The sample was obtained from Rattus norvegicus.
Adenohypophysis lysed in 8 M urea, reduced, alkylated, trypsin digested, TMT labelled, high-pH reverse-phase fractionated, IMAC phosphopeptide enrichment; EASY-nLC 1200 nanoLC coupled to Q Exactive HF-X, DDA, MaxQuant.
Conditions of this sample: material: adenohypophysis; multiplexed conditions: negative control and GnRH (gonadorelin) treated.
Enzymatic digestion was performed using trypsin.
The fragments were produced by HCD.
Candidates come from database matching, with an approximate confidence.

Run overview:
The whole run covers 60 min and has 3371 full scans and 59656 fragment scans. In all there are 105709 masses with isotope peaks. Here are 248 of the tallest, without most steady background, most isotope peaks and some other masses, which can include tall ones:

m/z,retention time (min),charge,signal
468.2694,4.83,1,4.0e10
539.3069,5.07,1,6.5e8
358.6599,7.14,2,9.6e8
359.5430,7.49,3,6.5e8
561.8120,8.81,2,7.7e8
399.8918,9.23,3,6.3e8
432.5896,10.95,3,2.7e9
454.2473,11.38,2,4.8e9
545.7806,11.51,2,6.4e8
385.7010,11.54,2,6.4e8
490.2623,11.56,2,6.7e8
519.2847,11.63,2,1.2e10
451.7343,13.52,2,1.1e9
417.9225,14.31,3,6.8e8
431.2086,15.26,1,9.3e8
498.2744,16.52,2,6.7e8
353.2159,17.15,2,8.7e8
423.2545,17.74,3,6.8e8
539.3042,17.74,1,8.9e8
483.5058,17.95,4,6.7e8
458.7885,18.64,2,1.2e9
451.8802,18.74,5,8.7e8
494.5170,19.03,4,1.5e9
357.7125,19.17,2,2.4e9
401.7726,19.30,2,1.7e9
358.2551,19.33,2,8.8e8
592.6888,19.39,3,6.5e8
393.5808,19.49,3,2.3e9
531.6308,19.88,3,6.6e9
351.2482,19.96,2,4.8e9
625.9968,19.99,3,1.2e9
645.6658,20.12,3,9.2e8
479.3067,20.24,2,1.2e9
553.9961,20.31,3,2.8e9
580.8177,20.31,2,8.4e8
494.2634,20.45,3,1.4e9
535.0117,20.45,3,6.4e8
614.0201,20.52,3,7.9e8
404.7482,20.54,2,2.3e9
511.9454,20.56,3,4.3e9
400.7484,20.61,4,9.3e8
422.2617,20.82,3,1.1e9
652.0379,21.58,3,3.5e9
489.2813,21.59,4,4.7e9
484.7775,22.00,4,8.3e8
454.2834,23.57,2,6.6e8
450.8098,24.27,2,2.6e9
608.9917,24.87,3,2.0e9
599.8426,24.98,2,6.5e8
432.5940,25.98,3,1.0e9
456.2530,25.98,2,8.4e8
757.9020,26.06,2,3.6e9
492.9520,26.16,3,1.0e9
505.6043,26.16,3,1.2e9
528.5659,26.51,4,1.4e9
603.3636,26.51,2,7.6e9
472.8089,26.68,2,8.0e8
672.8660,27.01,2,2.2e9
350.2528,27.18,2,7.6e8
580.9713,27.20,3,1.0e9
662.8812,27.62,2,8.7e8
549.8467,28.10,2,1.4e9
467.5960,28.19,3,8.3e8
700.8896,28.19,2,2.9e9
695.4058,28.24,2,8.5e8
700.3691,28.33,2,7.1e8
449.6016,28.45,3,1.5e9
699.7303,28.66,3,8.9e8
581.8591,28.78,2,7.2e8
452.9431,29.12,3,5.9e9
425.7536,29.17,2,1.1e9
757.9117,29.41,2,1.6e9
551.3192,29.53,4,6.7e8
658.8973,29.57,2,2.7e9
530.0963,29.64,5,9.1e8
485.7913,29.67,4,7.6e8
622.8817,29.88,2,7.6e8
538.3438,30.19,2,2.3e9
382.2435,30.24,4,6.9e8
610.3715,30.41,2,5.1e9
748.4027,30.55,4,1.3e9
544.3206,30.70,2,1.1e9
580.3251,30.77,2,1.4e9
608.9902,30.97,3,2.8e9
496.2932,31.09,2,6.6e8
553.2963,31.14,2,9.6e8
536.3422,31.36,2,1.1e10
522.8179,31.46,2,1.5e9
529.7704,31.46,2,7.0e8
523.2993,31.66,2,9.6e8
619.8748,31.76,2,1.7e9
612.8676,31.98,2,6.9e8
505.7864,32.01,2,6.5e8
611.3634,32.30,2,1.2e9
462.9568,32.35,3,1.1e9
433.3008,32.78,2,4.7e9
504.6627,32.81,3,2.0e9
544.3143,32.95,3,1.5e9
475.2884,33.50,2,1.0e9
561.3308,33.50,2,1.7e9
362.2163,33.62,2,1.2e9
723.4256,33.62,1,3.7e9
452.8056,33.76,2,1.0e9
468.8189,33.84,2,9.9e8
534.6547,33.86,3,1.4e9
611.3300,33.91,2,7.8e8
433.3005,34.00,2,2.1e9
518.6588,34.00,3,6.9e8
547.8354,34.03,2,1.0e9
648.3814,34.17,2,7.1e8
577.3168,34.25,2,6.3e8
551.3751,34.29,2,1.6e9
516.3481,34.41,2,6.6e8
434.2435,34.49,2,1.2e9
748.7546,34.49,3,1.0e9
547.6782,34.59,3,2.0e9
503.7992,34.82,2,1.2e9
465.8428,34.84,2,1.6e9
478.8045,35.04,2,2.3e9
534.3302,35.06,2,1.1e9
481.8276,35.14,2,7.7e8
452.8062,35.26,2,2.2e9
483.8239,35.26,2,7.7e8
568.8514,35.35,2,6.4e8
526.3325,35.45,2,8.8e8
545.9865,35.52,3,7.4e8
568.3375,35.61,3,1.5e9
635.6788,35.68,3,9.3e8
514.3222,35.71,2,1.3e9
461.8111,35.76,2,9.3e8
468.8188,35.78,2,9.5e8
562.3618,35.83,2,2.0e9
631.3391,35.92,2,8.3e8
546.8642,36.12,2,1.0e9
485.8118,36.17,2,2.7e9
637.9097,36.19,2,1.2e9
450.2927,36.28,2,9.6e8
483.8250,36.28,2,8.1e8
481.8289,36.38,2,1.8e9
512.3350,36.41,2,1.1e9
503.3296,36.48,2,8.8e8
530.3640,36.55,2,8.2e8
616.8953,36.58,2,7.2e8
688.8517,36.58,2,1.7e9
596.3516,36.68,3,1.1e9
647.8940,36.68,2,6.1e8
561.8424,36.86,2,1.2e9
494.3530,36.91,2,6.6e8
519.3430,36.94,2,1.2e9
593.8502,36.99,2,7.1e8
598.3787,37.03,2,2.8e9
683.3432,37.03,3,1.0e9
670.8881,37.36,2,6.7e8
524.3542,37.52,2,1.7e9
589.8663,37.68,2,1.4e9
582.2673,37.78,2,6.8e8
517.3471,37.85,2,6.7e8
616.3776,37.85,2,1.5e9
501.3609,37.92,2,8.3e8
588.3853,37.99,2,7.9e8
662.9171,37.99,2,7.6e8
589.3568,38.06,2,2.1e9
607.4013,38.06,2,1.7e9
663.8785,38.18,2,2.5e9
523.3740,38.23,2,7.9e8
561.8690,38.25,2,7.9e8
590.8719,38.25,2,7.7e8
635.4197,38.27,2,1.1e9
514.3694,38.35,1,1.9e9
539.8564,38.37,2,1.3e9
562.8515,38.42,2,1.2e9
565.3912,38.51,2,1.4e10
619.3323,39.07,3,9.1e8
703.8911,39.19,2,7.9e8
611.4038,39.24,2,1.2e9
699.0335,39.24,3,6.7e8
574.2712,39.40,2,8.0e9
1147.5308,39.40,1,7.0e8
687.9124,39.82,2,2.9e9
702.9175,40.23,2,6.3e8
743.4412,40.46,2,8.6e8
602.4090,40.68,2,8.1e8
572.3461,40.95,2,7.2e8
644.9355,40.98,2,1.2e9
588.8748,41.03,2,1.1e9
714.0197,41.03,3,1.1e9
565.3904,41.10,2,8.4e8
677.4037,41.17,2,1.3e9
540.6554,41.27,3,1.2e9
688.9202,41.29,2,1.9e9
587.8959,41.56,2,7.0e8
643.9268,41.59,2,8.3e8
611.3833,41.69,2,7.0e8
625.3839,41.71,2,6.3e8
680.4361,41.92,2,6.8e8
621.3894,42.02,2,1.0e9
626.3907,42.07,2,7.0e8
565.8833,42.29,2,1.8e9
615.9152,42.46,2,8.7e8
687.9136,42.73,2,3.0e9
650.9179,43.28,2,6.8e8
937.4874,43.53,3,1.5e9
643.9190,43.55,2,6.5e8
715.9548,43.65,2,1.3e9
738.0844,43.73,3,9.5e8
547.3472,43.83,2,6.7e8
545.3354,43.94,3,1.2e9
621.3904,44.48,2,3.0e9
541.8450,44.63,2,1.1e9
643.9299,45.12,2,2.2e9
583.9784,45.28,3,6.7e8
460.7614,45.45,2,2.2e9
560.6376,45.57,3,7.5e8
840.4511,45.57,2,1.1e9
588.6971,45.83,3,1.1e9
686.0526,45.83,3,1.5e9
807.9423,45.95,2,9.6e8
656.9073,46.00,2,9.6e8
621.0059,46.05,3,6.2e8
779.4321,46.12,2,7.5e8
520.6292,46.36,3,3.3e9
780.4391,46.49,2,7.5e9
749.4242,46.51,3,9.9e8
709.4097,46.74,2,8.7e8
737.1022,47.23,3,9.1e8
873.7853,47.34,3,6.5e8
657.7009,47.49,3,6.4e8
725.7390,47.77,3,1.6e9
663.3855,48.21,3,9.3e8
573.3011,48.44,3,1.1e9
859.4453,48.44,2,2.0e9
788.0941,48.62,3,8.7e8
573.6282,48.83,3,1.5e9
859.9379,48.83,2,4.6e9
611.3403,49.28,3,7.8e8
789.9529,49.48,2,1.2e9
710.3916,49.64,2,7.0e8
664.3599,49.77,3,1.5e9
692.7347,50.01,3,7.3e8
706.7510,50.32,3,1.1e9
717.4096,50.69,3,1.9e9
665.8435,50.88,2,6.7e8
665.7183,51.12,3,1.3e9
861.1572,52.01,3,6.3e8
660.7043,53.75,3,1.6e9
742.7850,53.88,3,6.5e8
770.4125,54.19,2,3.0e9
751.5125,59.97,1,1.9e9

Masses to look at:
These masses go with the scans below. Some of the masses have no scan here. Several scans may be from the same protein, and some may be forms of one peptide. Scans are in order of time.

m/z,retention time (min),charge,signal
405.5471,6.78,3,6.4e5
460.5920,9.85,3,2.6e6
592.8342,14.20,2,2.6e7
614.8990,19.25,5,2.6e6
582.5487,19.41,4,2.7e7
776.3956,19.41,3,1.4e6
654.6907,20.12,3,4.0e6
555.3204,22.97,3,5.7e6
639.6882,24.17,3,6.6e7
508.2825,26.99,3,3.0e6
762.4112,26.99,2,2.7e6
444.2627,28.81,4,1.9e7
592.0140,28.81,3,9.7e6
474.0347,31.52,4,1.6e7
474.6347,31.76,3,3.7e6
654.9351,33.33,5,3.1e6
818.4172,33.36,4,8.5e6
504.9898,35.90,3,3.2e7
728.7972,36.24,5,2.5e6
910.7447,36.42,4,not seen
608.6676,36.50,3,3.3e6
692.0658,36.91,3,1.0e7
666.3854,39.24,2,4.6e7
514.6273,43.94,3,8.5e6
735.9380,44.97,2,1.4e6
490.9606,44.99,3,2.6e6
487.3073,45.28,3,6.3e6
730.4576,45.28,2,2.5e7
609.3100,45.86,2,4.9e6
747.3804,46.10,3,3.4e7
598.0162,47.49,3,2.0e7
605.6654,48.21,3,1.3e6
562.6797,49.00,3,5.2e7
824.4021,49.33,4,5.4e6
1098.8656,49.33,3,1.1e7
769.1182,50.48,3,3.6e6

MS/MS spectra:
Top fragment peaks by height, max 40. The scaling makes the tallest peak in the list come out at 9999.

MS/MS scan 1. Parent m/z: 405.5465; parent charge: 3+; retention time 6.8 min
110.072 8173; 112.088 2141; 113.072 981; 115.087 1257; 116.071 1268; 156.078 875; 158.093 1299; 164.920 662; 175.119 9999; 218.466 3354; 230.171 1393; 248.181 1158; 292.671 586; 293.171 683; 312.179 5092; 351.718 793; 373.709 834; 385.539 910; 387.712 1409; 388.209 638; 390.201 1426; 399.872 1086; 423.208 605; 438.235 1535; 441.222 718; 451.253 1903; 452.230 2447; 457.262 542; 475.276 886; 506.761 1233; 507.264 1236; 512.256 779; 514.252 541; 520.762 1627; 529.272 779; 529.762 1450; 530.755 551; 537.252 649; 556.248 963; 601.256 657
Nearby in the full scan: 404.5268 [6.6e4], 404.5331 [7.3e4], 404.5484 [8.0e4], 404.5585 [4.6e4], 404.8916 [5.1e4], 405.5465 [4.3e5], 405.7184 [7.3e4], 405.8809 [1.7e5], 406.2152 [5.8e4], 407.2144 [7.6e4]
Fragment assignments:
ion	m/z
imm. H	110.072
imm. R-NH3	112.088
y1-NH3	158.093
y1	175.119
cleaved tag	230.171
y2	312.179
b4++	387.712
b1	390.201
p-NH3+++	399.872
y3-H2O	423.208
y3	441.222
b5++	452.230
b6++	520.762
y4	556.248
Plausible peptides:
* (tmt)-C(cam)LRDEHR: 0.70

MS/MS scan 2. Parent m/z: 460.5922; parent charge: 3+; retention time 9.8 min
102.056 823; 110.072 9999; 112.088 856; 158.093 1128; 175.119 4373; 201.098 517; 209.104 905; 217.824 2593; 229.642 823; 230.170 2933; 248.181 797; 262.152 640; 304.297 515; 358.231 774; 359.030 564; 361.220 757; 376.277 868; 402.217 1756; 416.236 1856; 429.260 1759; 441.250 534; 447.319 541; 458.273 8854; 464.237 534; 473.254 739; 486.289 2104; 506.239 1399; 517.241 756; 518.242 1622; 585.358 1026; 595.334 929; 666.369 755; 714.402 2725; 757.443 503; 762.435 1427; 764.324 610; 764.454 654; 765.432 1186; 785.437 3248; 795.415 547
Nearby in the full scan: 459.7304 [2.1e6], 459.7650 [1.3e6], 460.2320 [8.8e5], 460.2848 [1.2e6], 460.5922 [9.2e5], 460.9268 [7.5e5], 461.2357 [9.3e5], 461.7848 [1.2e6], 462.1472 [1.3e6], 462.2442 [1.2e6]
Fragment assignments:
ion	m/z
imm. E	102.056
imm. H	110.072
imm. R-NH3	112.088
y1-NH3	158.093
y1	175.119
int AH	209.104
y4++	229.642
cleaved tag	230.170
y2	262.152
b1	358.231
y3	361.220
y4-NH3	441.250
y4	458.273
b2	486.289
b3	585.358
y5	595.334
y6	666.369
b4	714.402
a5	757.443
b5	785.437
y7	795.415
Plausible peptides:
* (tmt)-QQVEAHPVSR: 0.99

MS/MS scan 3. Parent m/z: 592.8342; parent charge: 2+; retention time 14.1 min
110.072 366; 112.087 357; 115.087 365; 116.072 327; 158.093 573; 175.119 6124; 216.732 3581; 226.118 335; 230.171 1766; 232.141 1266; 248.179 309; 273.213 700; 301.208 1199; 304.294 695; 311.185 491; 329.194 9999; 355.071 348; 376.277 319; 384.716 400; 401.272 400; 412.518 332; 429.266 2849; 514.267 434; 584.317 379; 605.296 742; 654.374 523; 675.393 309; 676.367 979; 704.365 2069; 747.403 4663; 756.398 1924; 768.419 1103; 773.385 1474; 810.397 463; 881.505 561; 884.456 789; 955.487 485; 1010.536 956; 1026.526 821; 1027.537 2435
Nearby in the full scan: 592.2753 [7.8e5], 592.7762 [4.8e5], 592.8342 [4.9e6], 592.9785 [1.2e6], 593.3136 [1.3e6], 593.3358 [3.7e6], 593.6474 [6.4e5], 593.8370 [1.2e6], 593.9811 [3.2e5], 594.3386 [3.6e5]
Fragment assignments:
ion	m/z
imm. R-NH3	112.087
y1-NH3	158.093
y1	175.119
cleaved tag	230.171
a1	273.213
b1	301.208
a2	401.272
b2	429.266
y4-NH3	514.267
p-NH3++	584.317
b4	654.374
y6	756.398
b5	768.419
b6	881.505
y7	884.456
b7	1010.536
Plausible peptides:
* (tmt)-AQPQNLER: 0.99

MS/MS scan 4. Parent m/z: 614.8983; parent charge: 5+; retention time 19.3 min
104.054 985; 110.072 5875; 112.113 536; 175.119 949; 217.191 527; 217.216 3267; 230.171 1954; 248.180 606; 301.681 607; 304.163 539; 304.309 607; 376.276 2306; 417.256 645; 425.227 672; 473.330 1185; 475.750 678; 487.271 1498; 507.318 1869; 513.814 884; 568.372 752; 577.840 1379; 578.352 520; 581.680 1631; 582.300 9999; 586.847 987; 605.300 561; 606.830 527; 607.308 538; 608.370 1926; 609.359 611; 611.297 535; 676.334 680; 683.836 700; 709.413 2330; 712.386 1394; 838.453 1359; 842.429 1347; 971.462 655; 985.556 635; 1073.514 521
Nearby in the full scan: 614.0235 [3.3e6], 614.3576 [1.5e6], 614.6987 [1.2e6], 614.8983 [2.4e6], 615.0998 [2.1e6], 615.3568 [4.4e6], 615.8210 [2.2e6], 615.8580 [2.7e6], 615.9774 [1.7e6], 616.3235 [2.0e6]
Fragment assignments:
ion	m/z
imm. M	104.054
imm. H	110.072
cleaved tag	230.171
y1	376.276
b5++	425.227
b6++	475.750
b2	487.271
y2	507.318
y3	608.370
p-NH3^5	611.297
y10++	676.334
b10++	683.836
y4	709.413
b4	712.386
y5	838.453
Plausible peptides:
* (tmt)-EQPQHTVMADHSQSASHMETTMK(tmt) at M+1: 0.95

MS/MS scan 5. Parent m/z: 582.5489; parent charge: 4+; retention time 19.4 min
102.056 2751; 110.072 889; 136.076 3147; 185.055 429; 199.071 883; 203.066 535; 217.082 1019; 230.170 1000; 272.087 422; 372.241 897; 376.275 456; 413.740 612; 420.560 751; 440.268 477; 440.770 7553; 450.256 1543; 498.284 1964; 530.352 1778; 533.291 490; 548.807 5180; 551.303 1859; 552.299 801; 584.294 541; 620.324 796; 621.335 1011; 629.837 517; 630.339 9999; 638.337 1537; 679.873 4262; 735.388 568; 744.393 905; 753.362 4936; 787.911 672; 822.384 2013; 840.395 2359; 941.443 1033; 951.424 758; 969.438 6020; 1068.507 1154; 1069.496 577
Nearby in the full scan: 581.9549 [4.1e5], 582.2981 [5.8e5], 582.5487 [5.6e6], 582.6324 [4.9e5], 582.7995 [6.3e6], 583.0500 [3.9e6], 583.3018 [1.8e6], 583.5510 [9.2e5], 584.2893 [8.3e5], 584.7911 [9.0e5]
Fragment assignments:
ion	m/z
imm. E	102.056
imm. H	110.072
imm. Y	136.076
int SD-H2O	185.055
int SE-H2O	199.071
int SD	203.066
int SE	217.082
cleaved tag	230.170
y5++	372.241
y1	376.275
y9+++	420.560
y6++	440.770
b2	450.256
y7++	498.284
y3	530.352
b3-H2O	533.291
y8++	548.807
b3	551.303
b4-H2O	620.324
y9-H2O++	621.335
y9++	630.339
b4	638.337
y10++	679.873
y11-H2O++	735.388
y11++	744.393
b5	753.362
y12++	787.911
b6-H2O	822.384
b6	840.395
a7	941.443
b7-H2O	951.424
b7	969.438
b8	1068.507
Plausible peptides:
* (tmt)-GYTSDSEVYTDHGRPGK(tmt): 0.99

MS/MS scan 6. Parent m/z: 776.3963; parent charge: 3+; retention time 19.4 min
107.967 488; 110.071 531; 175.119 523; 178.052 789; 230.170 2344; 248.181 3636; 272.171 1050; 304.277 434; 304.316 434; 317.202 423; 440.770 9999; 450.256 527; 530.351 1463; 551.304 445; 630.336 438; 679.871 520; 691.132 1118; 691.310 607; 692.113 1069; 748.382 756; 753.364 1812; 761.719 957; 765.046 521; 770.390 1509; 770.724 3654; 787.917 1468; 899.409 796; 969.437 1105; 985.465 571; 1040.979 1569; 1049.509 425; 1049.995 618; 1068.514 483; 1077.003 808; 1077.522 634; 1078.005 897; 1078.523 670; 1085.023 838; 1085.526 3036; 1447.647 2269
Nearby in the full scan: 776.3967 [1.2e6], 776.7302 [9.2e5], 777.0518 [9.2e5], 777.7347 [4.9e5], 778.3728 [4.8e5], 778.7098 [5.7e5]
The same neutral mass as scan 5, at another charge and at about the same time. Shared peaks include scan 5's b5, b7, b8, y3, y6++, y9++, y10++ and y12++.
Fragment assignments:
ion	m/z
imm. H	110.071
cleaved tag	230.170
y6++	440.770
b2	450.256
y3	530.351
b3	551.304
y9++	630.336
y10++	679.871
b5	753.364
p-H2O+++	770.390
p-NH3+++	770.724
y12++	787.917
b14++	899.409
b7	969.437
b8	1068.514
b11	1447.647
Plausible peptides:
* (tmt)-GYTSDSEVYTDHGRPGK(tmt): 0.90

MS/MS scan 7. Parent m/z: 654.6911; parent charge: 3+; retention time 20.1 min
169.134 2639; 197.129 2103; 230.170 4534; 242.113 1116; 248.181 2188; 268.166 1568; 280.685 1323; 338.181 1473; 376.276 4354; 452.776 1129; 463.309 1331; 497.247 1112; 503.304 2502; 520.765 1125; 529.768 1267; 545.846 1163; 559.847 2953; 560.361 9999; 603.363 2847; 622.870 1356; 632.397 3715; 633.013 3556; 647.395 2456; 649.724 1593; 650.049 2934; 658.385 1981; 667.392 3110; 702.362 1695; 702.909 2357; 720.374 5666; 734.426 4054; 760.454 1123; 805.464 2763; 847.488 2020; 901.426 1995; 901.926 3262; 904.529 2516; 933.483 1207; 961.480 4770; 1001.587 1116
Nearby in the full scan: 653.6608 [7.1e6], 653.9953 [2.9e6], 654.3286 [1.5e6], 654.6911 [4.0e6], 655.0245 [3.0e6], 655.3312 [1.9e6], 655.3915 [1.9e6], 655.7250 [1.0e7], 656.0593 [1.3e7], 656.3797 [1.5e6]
Fragment assignments:
ion	m/z
int PV-CO	169.134
int PV	197.129
cleaved tag	230.170
int SPG	242.113
int PVA	268.166
y3++	280.685
y1	376.276
y2	463.309
y3	560.361
y4	647.395
b6-H2O	702.362
b6	720.374
y5	734.426
y6	805.464
y7	904.529
a9	933.483
b9	961.480
y8	1001.587
Plausible peptides:
* (tmt)-AASSSSPGSPVASSPSK(tmt): 0.99

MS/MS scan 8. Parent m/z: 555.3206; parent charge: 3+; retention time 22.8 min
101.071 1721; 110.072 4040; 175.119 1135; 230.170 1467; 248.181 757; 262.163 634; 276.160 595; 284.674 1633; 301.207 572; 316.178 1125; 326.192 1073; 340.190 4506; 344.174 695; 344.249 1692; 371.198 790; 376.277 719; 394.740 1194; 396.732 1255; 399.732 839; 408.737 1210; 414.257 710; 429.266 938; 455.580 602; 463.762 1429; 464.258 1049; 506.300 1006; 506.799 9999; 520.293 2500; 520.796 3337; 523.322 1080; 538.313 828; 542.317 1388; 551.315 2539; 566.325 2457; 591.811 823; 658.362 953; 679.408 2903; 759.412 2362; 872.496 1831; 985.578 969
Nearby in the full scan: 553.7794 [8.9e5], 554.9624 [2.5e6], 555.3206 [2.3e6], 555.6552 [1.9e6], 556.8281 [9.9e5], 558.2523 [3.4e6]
Fragment assignments:
ion	m/z
imm. Q	101.071
imm. H	110.072
y1	175.119
cleaved tag	230.170
b3++	276.160
b4++	340.190
b5++	396.732
b2	414.257
a3	523.322
b3	551.315
y5	658.362
y6	759.412
y7	872.496
y8	985.578
Plausible peptides:
* (tmt)-PSHQLLTNQLQR: 0.99

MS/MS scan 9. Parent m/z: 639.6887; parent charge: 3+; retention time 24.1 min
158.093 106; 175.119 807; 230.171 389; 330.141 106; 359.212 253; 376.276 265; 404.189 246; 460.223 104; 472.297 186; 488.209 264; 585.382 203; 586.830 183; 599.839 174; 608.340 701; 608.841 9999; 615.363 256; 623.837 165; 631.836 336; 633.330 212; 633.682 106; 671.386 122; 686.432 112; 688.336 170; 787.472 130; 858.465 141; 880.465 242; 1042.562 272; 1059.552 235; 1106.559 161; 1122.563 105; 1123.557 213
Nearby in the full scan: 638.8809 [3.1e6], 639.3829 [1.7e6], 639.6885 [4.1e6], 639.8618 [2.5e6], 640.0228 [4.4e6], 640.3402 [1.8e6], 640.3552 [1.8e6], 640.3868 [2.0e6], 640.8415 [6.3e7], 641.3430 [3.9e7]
Fragment assignments:
ion	m/z
y1-NH3	158.093
y1	175.119
cleaved tag	230.171
b2	460.223
y10++	615.363
b7++	623.837
p-H2O+++	633.682
y7	671.386
b4	688.336
Plausible peptides:
* (tmt)-DDIDNSK(tmt)PAAGLSR: 0.80

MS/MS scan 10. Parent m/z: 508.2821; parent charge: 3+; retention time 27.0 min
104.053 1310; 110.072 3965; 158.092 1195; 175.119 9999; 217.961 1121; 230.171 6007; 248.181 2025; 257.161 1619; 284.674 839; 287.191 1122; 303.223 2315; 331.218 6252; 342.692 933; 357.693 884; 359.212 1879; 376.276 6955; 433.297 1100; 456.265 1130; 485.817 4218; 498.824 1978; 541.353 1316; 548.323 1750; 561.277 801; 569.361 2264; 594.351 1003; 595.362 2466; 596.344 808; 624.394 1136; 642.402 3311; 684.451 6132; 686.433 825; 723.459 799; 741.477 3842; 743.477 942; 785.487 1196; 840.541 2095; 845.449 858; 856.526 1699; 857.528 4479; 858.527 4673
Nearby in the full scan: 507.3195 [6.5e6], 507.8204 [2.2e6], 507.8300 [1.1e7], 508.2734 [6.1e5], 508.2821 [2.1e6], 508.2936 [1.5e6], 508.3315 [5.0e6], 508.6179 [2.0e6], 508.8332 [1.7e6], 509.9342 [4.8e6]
Fragment assignments:
ion	m/z
imm. M	104.053
cleaved tag	230.171
y1	376.276
y2	433.297
b7	845.449
Plausible peptides:
* (tmt)-SGLGTAEMNGK(tmt): 0.35
* (tmt)-EK(tmt)C(cam)GEERR at M+1: 0.10
Another sequence also explains some of the peaks.

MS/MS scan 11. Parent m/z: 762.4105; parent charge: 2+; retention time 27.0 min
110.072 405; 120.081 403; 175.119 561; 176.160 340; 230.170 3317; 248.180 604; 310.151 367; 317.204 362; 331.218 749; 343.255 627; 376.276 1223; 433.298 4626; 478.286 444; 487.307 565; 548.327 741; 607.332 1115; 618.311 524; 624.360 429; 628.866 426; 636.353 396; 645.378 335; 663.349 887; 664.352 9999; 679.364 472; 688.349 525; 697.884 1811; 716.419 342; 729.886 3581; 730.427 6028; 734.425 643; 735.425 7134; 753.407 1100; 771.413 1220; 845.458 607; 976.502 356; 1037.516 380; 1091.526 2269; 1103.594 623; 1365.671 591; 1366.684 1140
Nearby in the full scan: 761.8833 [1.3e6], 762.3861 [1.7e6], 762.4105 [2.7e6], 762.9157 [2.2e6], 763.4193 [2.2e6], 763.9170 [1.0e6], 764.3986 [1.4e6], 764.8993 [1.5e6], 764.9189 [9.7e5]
Fragment assignments:
ion	m/z
cleaved tag	230.170
b1	317.204
y1	376.276
y2	433.298
b3	487.307
y3	548.327
b5	645.378
y4	679.364
b6	716.419
p-H2O++	753.407
b7	845.458
b8	976.502
y8	1037.516
b9	1091.526
Plausible peptides:
* (tmt)-SGLGTAEMN(deam)GK(tmt): 0.99

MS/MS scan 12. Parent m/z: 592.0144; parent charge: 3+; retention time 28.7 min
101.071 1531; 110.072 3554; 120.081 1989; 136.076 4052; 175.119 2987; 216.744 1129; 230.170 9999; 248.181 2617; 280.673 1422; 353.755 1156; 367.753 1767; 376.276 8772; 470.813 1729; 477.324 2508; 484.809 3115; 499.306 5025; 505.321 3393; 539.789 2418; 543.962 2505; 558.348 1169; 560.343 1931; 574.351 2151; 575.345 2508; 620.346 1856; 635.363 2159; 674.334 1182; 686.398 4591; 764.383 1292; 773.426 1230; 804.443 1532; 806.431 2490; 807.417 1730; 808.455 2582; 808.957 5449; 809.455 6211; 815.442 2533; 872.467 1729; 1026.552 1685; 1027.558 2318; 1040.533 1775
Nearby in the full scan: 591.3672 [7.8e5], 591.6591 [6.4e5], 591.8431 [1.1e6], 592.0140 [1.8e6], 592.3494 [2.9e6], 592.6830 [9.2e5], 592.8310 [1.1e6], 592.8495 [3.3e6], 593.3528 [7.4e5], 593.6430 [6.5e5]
Fragment assignments:
ion	m/z
imm. H	110.072
imm. F	120.081
cleaved tag	230.170
b2++	367.753
y1	376.276
b4++	484.809
y2	505.321
y3	620.346
b6++	635.363
y4	806.431
y6	1040.533
Plausible peptides:
* (tmt)-FK(tmt)PHWDEK(tmt): 0.99

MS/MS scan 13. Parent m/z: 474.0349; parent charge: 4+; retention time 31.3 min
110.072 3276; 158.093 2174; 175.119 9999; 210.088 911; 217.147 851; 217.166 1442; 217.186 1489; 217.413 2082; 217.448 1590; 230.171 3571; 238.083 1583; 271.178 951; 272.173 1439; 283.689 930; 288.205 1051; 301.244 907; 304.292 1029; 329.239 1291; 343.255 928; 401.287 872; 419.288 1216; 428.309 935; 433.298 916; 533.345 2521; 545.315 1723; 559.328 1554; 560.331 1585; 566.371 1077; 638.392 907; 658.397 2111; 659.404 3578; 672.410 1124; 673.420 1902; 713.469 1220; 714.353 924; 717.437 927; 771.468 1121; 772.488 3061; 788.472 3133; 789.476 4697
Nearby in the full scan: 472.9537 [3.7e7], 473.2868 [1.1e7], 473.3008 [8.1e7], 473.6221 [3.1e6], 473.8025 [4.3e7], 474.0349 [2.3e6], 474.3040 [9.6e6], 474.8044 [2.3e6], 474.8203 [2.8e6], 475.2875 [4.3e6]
Fragment assignments: no assignments
Plausible peptides: no confident match

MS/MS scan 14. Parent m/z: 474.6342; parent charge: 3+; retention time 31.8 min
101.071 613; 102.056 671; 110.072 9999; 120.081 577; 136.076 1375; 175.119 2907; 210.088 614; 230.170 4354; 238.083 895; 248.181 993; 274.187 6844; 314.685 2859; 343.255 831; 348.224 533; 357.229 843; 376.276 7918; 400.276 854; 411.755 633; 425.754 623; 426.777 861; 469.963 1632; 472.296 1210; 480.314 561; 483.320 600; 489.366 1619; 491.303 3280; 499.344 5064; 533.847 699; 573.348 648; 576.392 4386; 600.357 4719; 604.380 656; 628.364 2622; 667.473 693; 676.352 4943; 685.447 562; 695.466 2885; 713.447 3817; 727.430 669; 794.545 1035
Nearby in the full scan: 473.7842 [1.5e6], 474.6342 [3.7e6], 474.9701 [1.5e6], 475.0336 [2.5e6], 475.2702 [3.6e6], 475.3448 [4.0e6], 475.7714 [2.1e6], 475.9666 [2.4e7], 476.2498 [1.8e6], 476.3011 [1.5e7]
Fragment assignments:
ion	m/z
imm. H	110.072
cleaved tag	230.170
y3++	314.685
b1	343.255
y1	376.276
b2	400.276
y2	491.303
b3	499.344
y3	628.364
a5	667.473
b5	695.466
y4	727.430
Plausible peptides:
* (tmt)-LGVPVVHDK(tmt): 0.99

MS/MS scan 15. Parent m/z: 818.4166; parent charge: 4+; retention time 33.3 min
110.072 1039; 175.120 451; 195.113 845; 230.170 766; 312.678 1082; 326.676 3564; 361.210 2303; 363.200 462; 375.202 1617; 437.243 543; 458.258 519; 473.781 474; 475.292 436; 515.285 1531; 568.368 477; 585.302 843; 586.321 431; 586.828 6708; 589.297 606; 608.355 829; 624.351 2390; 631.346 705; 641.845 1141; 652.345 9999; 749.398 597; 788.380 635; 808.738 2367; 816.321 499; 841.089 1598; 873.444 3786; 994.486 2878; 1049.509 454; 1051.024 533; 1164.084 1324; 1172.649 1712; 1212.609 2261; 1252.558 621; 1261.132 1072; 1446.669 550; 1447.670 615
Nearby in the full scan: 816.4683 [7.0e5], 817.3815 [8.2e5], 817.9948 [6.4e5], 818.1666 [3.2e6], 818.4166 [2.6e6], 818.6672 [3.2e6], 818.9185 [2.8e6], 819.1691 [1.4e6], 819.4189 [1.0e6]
Fragment assignments:
ion	m/z
imm. H	110.072
y1	175.120
int PP	195.113
cleaved tag	230.170
b4++	326.676
b1	361.210
y3	363.200
b5++	375.202
int PPEI	437.243
b2	458.258
y6++	473.781
b3	515.285
b9++	585.302
y8++	586.828
y5	589.297
a4	624.351
int PPPPEI	631.346
b10++	641.845
b4	652.345
b5	749.398
y12++	788.380
y20+++	808.738
y21+++	841.089
y22+++	873.444
y16++	994.486
b18++	1049.509
y17++	1051.024
y19++	1164.084
y8	1172.649
y20++	1212.609
y21++	1261.132
Plausible peptides:
* (tmt)-MPGHPPPPEIPSEVGAC(cam)DPEK(tmt)PESTR at M+1: 0.99

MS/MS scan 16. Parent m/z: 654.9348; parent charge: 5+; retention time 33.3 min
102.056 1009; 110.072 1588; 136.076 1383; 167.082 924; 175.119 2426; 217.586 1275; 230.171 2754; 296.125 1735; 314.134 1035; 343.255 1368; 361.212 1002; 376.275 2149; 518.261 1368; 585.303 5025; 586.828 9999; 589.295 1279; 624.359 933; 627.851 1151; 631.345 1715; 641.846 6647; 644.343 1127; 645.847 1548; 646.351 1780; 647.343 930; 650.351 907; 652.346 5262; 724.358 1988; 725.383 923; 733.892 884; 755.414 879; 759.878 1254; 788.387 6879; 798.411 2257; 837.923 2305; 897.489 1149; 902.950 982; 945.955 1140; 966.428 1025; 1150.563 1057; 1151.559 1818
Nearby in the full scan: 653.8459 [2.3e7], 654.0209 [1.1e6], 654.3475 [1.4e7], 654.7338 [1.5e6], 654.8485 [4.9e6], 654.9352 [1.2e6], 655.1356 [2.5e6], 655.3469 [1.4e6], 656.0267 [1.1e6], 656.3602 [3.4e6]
Fragment assignments:
ion	m/z
imm. E	102.056
imm. H	110.072
y1	175.119
cleaved tag	230.171
int PSE-H2O	296.125
int PSE	314.134
b1	361.212
int PPPPE	518.261
b9++	585.303
y8++	586.828
y5	589.295
int PPPPEI	631.345
b10++	641.846
y9++	644.343
b4	652.346
y10++	724.358
b12++	733.892
y11++	759.878
y12++	788.387
b13++	798.411
y13++	837.923
int PEK(tmt)PES	897.489
y15++	945.955
Plausible peptides:
* (tmt)-MPGHPPPPEIPSEVGAC(cam)DPEK(tmt)PESTR at M+1: 0.99

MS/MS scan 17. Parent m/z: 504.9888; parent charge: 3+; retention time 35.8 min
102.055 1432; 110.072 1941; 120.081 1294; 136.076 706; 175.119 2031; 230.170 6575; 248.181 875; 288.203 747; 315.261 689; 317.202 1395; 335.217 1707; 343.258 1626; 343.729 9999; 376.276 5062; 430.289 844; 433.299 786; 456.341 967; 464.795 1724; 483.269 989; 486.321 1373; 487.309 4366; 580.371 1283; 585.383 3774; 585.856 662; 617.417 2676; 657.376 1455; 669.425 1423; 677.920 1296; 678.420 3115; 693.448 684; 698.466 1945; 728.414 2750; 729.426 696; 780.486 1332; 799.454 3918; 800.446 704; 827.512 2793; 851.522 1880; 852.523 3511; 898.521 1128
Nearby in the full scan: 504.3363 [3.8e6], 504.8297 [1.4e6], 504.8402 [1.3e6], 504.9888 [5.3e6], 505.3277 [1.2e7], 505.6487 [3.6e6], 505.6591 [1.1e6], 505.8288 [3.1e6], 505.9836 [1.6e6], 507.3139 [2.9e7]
Fragment assignments:
ion	m/z
imm. E	102.055
y1	175.119
cleaved tag	230.170
a1	315.261
y4-NH3++	335.217
b1	343.258
y4++	343.729
b2	456.341
y6++	464.795
b3	585.383
y8++	585.856
y4-NH3	669.425
b4	698.466
b5	827.512
Plausible peptides:
* (tmt)-LLEIEPGK(tmt)R: 0.99

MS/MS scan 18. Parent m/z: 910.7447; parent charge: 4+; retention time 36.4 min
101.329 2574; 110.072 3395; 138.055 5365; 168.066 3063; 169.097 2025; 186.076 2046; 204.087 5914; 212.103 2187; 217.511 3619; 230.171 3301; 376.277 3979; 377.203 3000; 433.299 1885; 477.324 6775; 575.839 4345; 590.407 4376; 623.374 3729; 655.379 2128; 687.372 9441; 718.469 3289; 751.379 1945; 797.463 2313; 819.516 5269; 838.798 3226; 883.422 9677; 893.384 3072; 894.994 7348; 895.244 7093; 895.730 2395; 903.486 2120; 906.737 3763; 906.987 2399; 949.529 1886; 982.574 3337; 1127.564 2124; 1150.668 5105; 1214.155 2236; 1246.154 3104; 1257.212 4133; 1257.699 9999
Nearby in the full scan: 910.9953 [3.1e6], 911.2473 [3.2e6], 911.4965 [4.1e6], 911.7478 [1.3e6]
Fragment assignments:
ion	m/z
imm. H	110.072
cleaved tag	230.171
y1	376.277
b1	377.203
y2	477.324
y8++	575.839
y3	590.407
b4-CH4SO	623.374
b4	687.372
y4	718.469
y5	819.516
y6	982.574
b8	1127.564
y8	1150.668
y18++	1257.212
Plausible peptides:
* (tmt)-M(ox)PNVPNTQPAIMK(tmt)PTEEHPAYTQITK(tmt): 0.90

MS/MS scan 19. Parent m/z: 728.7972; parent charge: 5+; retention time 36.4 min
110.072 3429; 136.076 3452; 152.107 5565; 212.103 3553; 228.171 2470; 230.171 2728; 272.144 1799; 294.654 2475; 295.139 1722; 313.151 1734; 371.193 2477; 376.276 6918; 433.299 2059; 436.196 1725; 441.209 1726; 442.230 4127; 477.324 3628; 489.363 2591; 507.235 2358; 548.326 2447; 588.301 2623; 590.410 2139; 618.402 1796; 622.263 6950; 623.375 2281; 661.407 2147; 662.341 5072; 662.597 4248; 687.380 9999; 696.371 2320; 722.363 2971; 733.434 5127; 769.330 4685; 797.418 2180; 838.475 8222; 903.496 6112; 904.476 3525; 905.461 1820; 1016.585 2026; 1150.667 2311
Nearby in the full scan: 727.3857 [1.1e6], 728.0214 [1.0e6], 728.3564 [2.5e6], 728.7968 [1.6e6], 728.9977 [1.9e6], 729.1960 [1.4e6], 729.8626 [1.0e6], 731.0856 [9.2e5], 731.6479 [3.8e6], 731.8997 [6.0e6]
Same neutral mass as scan 18, in a different charge state and at about the same time. Recurring here: that scan's y1, y2, y3 and y8.
Fragment assignments:
ion	m/z
imm. H	110.072
imm. Y	136.076
cleaved tag	230.171
int PNT-H2O	295.139
int PNT	313.151
y1	376.276
int PNTQ	441.209
y2	477.324
b3	588.301
y3	590.410
b4-CH4SO	623.375
y18+++	838.475
y8	1150.667
Plausible peptides:
* (tmt)-M(ox)PNVPNTQPAIMK(tmt)PTEEHPAYTQITK(tmt): 0.90

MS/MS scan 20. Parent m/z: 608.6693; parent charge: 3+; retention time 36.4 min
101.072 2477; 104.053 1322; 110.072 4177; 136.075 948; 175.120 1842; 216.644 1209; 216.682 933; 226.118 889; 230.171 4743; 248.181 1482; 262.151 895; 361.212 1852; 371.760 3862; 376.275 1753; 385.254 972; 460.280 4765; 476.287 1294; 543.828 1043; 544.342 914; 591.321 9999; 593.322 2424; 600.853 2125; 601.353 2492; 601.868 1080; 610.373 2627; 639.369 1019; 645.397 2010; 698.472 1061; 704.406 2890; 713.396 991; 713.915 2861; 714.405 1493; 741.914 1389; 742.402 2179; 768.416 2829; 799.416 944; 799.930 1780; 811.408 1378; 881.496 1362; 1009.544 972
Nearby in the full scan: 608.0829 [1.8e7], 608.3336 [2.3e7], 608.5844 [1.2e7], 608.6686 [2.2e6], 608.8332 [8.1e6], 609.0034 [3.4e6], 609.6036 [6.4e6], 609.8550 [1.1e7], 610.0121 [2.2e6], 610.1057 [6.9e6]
Fragment assignments:
ion	m/z
imm. H	110.072
y1	175.120
cleaved tag	230.171
y2	262.151
b4	698.472
y7	811.408
Plausible peptides:
* (tmt)-LLLEAGADPTVHDSR at M+1: 0.50

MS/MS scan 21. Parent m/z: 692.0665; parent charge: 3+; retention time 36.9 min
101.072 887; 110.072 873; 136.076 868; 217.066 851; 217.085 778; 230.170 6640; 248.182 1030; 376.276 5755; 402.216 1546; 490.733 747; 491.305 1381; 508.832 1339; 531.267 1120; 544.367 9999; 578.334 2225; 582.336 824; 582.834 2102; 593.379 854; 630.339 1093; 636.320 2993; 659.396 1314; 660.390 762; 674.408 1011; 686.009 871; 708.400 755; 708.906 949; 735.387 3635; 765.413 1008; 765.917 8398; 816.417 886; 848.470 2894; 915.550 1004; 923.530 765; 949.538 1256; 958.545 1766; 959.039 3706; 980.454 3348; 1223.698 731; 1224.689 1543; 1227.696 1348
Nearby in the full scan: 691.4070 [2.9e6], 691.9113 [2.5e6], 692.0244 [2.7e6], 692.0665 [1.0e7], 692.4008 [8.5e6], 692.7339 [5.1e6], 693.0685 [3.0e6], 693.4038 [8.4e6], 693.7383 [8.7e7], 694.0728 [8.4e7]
Fragment assignments:
ion	m/z
cleaved tag	230.170
y1	376.276
b2	402.216
y5++	508.832
b3	531.267
y3	544.367
b4	630.339
y4	659.396
b8++	708.400
b8++ 13C	708.906
b9++	765.917
b5	816.417
Plausible peptides:
* (tmt)-GDEVWIEK(tmt)DPAK(tmt): 0.99

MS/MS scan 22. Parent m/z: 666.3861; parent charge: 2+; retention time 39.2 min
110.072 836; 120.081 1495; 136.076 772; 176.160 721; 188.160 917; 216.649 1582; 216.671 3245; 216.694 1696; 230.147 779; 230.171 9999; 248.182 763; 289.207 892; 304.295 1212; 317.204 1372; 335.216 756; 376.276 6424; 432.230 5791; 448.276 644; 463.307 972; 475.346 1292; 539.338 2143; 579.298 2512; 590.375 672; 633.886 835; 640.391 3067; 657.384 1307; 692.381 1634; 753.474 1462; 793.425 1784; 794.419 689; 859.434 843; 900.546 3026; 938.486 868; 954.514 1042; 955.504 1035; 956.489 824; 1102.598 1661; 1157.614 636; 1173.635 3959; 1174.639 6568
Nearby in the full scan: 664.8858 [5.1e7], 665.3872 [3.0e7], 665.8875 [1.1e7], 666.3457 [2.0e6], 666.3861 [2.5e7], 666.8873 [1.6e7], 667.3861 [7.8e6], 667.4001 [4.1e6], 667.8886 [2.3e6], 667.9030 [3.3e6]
Fragment assignments: no assignments
Plausible peptides: unassigned

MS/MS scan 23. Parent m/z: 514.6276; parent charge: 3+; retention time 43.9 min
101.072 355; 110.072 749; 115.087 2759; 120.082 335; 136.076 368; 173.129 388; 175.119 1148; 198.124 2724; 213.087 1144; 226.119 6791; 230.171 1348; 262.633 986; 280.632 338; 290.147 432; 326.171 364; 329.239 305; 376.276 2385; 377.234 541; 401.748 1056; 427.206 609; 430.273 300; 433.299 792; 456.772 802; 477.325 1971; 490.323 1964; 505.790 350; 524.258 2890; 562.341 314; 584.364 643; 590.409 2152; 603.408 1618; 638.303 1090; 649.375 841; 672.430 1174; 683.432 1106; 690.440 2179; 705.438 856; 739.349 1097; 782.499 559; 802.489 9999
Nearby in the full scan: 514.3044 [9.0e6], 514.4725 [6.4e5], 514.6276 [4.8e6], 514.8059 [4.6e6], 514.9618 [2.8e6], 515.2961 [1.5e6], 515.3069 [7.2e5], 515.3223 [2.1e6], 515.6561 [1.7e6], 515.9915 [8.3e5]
Fragment assignments:
ion	m/z
imm. H	110.072
imm. F	120.082
y1	175.119
cleaved tag	230.171
y4++	262.633
y2	290.147
y3	427.206
b2	490.323
y4	524.258
b3	603.408
y5	638.303
b4-H2O	672.430
b4	690.440
y6	739.349
Plausible peptides:
* (tmt)-FLISLTNPHDR: 0.99

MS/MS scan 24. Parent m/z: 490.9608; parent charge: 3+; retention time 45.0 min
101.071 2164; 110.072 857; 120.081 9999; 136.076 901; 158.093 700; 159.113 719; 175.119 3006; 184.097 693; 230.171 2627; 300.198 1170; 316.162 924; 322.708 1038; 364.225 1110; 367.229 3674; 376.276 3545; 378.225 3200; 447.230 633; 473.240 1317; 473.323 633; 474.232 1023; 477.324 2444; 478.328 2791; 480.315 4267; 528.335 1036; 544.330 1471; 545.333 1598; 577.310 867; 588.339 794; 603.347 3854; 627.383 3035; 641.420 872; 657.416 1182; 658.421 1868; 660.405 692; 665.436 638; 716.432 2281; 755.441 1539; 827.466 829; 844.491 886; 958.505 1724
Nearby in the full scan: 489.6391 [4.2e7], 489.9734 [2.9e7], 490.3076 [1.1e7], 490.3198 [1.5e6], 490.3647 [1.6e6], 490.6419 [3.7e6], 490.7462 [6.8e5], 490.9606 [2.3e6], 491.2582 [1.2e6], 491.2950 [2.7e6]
Fragment assignments:
ion	m/z
imm. Q	101.071
imm. H	110.072
imm. F	120.081
y1-NH3	158.093
y1	175.119
cleaved tag	230.171
b1	367.229
b4++	378.225
y4-NH3	473.240
b2	480.315
y5	603.347
b3	627.383
y6	716.432
b4	755.441
y7-NH3	827.466
y7	844.491
Plausible peptides:
* (tmt)-HLFQLLSVER: 0.99

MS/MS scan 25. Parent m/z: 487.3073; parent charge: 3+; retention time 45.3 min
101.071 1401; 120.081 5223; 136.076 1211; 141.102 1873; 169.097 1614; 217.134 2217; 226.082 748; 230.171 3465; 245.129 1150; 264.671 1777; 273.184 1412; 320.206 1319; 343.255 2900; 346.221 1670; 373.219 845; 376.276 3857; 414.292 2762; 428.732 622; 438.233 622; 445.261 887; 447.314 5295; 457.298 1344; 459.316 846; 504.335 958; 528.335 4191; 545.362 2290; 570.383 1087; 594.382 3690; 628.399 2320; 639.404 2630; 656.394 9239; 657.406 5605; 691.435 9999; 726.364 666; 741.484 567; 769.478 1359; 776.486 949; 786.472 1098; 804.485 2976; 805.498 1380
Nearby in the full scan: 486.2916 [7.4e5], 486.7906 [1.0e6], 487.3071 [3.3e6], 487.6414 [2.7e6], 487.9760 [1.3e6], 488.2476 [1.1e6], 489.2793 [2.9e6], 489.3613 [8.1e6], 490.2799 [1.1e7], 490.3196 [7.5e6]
Fragment assignments:
ion	m/z
imm. Q	101.071
imm. F	120.081
int PF-CO	217.134
cleaved tag	230.171
int PF	245.129
b1	343.255
y4++	346.221
y1	376.276
b2	414.292
y2	447.314
b3	528.335
y3	594.382
a4	628.399
b4	656.394
y4	691.435
a5	741.484
b5	769.478
Plausible peptides:
* (tmt)-LANQLPFAK(tmt): 0.99

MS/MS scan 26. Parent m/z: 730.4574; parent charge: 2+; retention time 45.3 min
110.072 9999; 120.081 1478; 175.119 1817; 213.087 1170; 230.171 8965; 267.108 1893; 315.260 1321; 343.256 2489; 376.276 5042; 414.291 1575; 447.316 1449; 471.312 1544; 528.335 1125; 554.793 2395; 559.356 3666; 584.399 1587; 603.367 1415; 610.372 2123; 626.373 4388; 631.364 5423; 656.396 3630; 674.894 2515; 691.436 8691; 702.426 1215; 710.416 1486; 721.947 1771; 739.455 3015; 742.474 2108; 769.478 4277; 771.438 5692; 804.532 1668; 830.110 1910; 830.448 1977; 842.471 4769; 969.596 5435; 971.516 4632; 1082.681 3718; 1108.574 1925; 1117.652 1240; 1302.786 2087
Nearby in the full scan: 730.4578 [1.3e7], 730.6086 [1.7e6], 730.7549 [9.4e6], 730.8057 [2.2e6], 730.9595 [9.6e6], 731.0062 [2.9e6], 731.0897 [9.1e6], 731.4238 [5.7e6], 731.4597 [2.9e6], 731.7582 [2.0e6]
Same neutral mass as scan 25, in a different charge state and at about the same time. The peaks in common include scan 25's b1, b2, b3, b4, b5, y1, y2 and y4.
Fragment assignments:
ion	m/z
imm. F	120.081
cleaved tag	230.171
a1	315.260
b1	343.256
y1	376.276
b2	414.291
y2	447.316
b3	528.335
b4	656.396
y4	691.436
p-NH3++	721.947
b5	769.478
y5	804.532
y8	1117.652
Plausible peptides:
* (tmt)-LANQLPFAK(tmt): 0.99

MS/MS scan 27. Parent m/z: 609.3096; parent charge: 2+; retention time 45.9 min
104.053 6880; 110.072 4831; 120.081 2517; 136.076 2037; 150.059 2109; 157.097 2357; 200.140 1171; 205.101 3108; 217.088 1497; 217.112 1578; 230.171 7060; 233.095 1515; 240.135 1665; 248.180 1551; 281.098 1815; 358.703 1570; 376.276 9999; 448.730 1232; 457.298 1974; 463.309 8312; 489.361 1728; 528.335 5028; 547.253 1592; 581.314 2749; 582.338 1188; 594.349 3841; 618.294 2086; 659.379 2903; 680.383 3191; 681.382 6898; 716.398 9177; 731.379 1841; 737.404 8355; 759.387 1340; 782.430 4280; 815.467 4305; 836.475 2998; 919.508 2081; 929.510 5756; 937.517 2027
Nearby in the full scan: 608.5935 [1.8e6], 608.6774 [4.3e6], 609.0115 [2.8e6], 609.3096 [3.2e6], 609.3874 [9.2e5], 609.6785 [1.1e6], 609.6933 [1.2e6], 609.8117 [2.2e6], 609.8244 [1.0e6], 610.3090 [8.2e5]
Fragment assignments:
ion	m/z
imm. M	104.053
imm. Y	136.076
y1	150.059
cleaved tag	230.171
y2	281.098
b3	581.314
b4	680.383
b5	737.404
b6	836.475
b7-H2O	919.508
b7	937.517
Plausible peptides:
* (tmt)-SYTVGVTMM: 0.99

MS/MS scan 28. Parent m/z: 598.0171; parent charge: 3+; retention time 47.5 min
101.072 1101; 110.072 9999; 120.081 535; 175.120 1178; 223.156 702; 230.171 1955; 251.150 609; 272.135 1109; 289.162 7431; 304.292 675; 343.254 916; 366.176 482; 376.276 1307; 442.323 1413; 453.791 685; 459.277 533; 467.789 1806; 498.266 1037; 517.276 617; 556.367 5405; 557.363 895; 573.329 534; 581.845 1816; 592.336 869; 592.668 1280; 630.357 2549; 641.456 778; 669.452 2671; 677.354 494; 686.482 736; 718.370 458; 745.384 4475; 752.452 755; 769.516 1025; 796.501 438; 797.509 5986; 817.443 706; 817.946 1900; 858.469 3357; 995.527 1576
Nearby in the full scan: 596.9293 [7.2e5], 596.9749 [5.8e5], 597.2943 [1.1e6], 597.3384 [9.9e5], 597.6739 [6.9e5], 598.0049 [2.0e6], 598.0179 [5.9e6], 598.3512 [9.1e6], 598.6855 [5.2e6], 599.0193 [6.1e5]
Fragment assignments:
ion	m/z
imm. Q	101.072
imm. H	110.072
y1	175.120
int HL-CO	223.156
cleaved tag	230.171
int HL	251.150
y2-NH3	272.135
y2	289.162
b1	343.254
int HLD	366.176
b2	442.323
b6-NH3++	459.277
b6++	467.789
b3	556.367
b8-NH3++	573.329
b8++	581.845
a4	641.456
b4	669.452
a5	769.516
b5	797.509
Plausible peptides:
* (tmt)-LVNLQHLDLLNNR at M+1: 0.80

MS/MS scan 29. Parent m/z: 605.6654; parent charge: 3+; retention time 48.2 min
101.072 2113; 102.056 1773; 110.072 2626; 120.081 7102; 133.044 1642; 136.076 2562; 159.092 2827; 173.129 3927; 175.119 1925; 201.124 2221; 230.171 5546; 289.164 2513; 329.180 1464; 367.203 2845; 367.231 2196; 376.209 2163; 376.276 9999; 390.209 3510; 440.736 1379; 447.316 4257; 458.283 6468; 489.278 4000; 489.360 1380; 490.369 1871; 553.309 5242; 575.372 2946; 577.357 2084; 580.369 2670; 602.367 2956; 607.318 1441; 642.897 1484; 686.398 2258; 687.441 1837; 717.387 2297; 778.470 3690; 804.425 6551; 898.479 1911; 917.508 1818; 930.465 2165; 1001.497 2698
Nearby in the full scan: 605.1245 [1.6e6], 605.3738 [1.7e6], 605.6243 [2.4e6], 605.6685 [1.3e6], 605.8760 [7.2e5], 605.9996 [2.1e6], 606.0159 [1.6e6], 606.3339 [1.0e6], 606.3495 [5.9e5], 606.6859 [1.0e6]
Fragment assignments:
ion	m/z
imm. H	110.072
imm. F	120.081
imm. W	159.092
int IS-CO	173.129
y1	175.119
int IS	201.124
cleaved tag	230.171
b4-H2O++	367.203
b1	367.231
b4++	376.209
y4	390.209
b5-H2O++	440.736
y5	489.278
b2	553.309
y6	602.367
b8++	607.318
y7	717.387
y8	804.425
b5	898.479
y9	917.508
Plausible peptides:
* (tmt)-HWPTFISDIVGASR: 0.99

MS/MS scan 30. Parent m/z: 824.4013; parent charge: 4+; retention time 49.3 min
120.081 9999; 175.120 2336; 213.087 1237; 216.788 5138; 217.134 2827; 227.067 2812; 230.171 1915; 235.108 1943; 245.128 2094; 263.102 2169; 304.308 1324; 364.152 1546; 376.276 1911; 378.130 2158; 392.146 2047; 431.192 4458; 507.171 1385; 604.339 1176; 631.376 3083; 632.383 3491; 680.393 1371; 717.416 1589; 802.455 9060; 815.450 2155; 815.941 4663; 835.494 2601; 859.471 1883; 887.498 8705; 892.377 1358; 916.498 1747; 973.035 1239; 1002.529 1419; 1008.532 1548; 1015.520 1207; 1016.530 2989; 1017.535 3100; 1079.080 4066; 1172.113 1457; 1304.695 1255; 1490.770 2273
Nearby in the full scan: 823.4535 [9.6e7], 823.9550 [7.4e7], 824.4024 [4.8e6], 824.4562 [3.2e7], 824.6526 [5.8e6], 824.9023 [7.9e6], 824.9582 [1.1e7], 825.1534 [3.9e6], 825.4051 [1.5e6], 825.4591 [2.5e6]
Fragment assignments:
ion	m/z
imm. F	120.081
y1	175.120
int DP	213.087
int PF-CO	217.134
b2-H2O	227.067
cleaved tag	230.171
int DF-CO	235.108
int PF	245.128
int DF	263.102
a3	364.152
int DFD	378.130
b3	392.146
int PFAD	431.192
b4	507.171
y5	604.339
y10++	680.393
int PFK(tmt)D	717.416
y12++	802.455
y13++	859.471
y8	887.498
y14++	916.498
y15++	973.035
y9	1002.529
y17++	1079.080
y19++	1172.113
Plausible peptides:
* (ac)-SDFDSNPFADPDLNNPFK(tmt)DPSVTQVTR: 0.99

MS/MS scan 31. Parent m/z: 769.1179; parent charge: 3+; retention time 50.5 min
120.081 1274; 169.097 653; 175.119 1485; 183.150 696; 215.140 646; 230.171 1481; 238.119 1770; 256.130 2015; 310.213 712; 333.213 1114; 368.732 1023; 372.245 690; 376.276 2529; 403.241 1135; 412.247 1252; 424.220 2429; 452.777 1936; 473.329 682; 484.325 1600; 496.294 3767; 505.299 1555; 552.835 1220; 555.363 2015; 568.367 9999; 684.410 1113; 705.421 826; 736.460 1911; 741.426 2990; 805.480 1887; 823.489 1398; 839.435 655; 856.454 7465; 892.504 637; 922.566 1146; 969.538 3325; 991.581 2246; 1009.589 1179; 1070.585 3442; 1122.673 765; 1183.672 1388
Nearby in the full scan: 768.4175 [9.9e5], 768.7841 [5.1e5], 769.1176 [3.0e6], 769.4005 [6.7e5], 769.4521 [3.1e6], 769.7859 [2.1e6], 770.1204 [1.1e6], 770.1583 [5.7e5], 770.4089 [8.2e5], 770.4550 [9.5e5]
Fragment assignments:
ion	m/z
int AP	169.097
y1	175.119
int LT	215.140
cleaved tag	230.171
int PAS-H2O	238.119
int PAS	256.130
int PLV	310.213
b2	372.245
y4	484.325
y5	555.363
b4	568.367
y6	684.410
b6	736.460
y7	741.426
b7-H2O	805.480
b7	823.489
y8-NH3	839.435
y8	856.454
y9	969.538
b9-H2O	991.581
b9	1009.589
y10	1070.585
b10	1122.673
y11	1183.672
Plausible peptides:
* (tmt)-AAPVPASVSLLTLN(deam)GEAPLVR: 0.99

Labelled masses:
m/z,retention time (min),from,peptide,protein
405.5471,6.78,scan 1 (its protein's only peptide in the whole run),(tmt)-C(cam)LRDEHR (uncertain),"Dhcr7, if the peptide is right (rests on one peptide)"
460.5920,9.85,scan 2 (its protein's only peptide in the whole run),(tmt)-QQVEAHPVSR,Smim19 (rests on one peptide)
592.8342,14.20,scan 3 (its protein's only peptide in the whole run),(tmt)-AQPQNLER,Ubxn6 (rests on one peptide)
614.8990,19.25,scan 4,(tmt)-EQPQHTVMADHSQSASHMETTMK(tmt) at M+1,Thoc5
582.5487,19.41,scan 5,(tmt)-GYTSDSEVYTDHGRPGK(tmt),Gbf1
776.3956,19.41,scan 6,(tmt)-GYTSDSEVYTDHGRPGK(tmt),Gbf1
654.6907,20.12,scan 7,(tmt)-AASSSSPGSPVASSPSK(tmt),Gbf1
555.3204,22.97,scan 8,(tmt)-PSHQLLTNQLQR,Thoc5
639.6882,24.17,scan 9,(tmt)-DDIDNSK(tmt)PAAGLSR (uncertain),"Gbf1, if the peptide is right"
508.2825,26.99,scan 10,(tmt)-SGLGTAEMNGK(tmt) (only a guess),"Ivns1abp, if the peptide is right"
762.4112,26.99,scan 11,(tmt)-SGLGTAEMN(deam)GK(tmt),Ivns1abp
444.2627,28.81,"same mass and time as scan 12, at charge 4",(tmt)-FK(tmt)PHWDEK(tmt),Serpinh1
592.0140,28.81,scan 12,(tmt)-FK(tmt)PHWDEK(tmt),Serpinh1
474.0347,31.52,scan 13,unknown,-
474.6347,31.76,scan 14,(tmt)-LGVPVVHDK(tmt),Mtcl2
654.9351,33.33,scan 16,(tmt)-MPGHPPPPEIPSEVGAC(cam)DPEK(tmt)PESTR at M+1,Gbf1
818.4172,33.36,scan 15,(tmt)-MPGHPPPPEIPSEVGAC(cam)DPEK(tmt)PESTR at M+1,Gbf1
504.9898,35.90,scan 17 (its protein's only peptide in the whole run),(tmt)-LLEIEPGK(tmt)R,Rab39a (rests on one peptide)
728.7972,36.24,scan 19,(tmt)-M(ox)PNVPNTQPAIMK(tmt)PTEEHPAYTQITK(tmt),Scamp1
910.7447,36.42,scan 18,(tmt)-M(ox)PNVPNTQPAIMK(tmt)PTEEHPAYTQITK(tmt),Scamp1
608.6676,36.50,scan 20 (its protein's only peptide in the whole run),(tmt)-LLLEAGADPTVHDSR at M+1 (uncertain),"Ankzf1, if the peptide is right (rests on one peptide)"
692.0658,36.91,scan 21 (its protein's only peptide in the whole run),(tmt)-GDEVWIEK(tmt)DPAK(tmt),C1qa (rests on one peptide)
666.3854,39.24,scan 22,unknown,-
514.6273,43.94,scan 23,(tmt)-FLISLTNPHDR,Gbf1
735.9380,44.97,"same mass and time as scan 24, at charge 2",(tmt)-HLFQLLSVER,Gbf1
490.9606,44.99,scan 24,(tmt)-HLFQLLSVER,Gbf1
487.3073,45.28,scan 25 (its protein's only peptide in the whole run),(tmt)-LANQLPFAK(tmt),Armc10 (rests on one peptide)
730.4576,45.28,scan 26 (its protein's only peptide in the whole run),(tmt)-LANQLPFAK(tmt),Armc10 (rests on one peptide)
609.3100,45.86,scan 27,(tmt)-SYTVGVTMM,Serpinh1
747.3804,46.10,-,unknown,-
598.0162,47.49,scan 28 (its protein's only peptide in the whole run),(tmt)-LVNLQHLDLLNNR at M+1 (uncertain),"Lrrc59, if the peptide is right (rests on one peptide)"
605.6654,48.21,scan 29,(tmt)-HWPTFISDIVGASR,Xpo1
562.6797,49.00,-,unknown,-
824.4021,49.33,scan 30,(ac)-SDFDSNPFADPDLNNPFK(tmt)DPSVTQVTR,Scamp1
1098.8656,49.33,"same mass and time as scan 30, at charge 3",(ac)-SDFDSNPFADPDLNNPFK(tmt)DPSVTQVTR,Scamp1
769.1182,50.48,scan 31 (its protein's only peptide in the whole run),(tmt)-AAPVPASVSLLTLN(deam)GEAPLVR,Ankzf1 (rests on one peptide)

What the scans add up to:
- Scans 4 and 8: 2 peptides of THO complex subunit 5 homolog (Thoc5, Q68FX7). These scans cover residues 454-476 and 616-627 of its 682 residues.
- Scans 5, 6, 7, 15, 16, 23 and 24: 5 peptides of Golgi brefeldin A resistant guanine nucleotide exchange factor 1 (Gbf1, F1M8X9). These scans cover residues 411-421, 461-470, 1316-1332 and 1753-1795 of its 1862 residues. Scan 9 may belong here too.
- Scans 12 and 27: 2 peptides of Serpin H1 (Serpinh1, P29457). These scans cover residues 205-212 and 228-236 of its 417 residues.
- Scans 18, 19 and 30: 2 peptides of Secretory carrier-associated membrane protein 1 (Scamp1, P56603). These scans cover residues 2-28 and 53-78 of its 338 residues.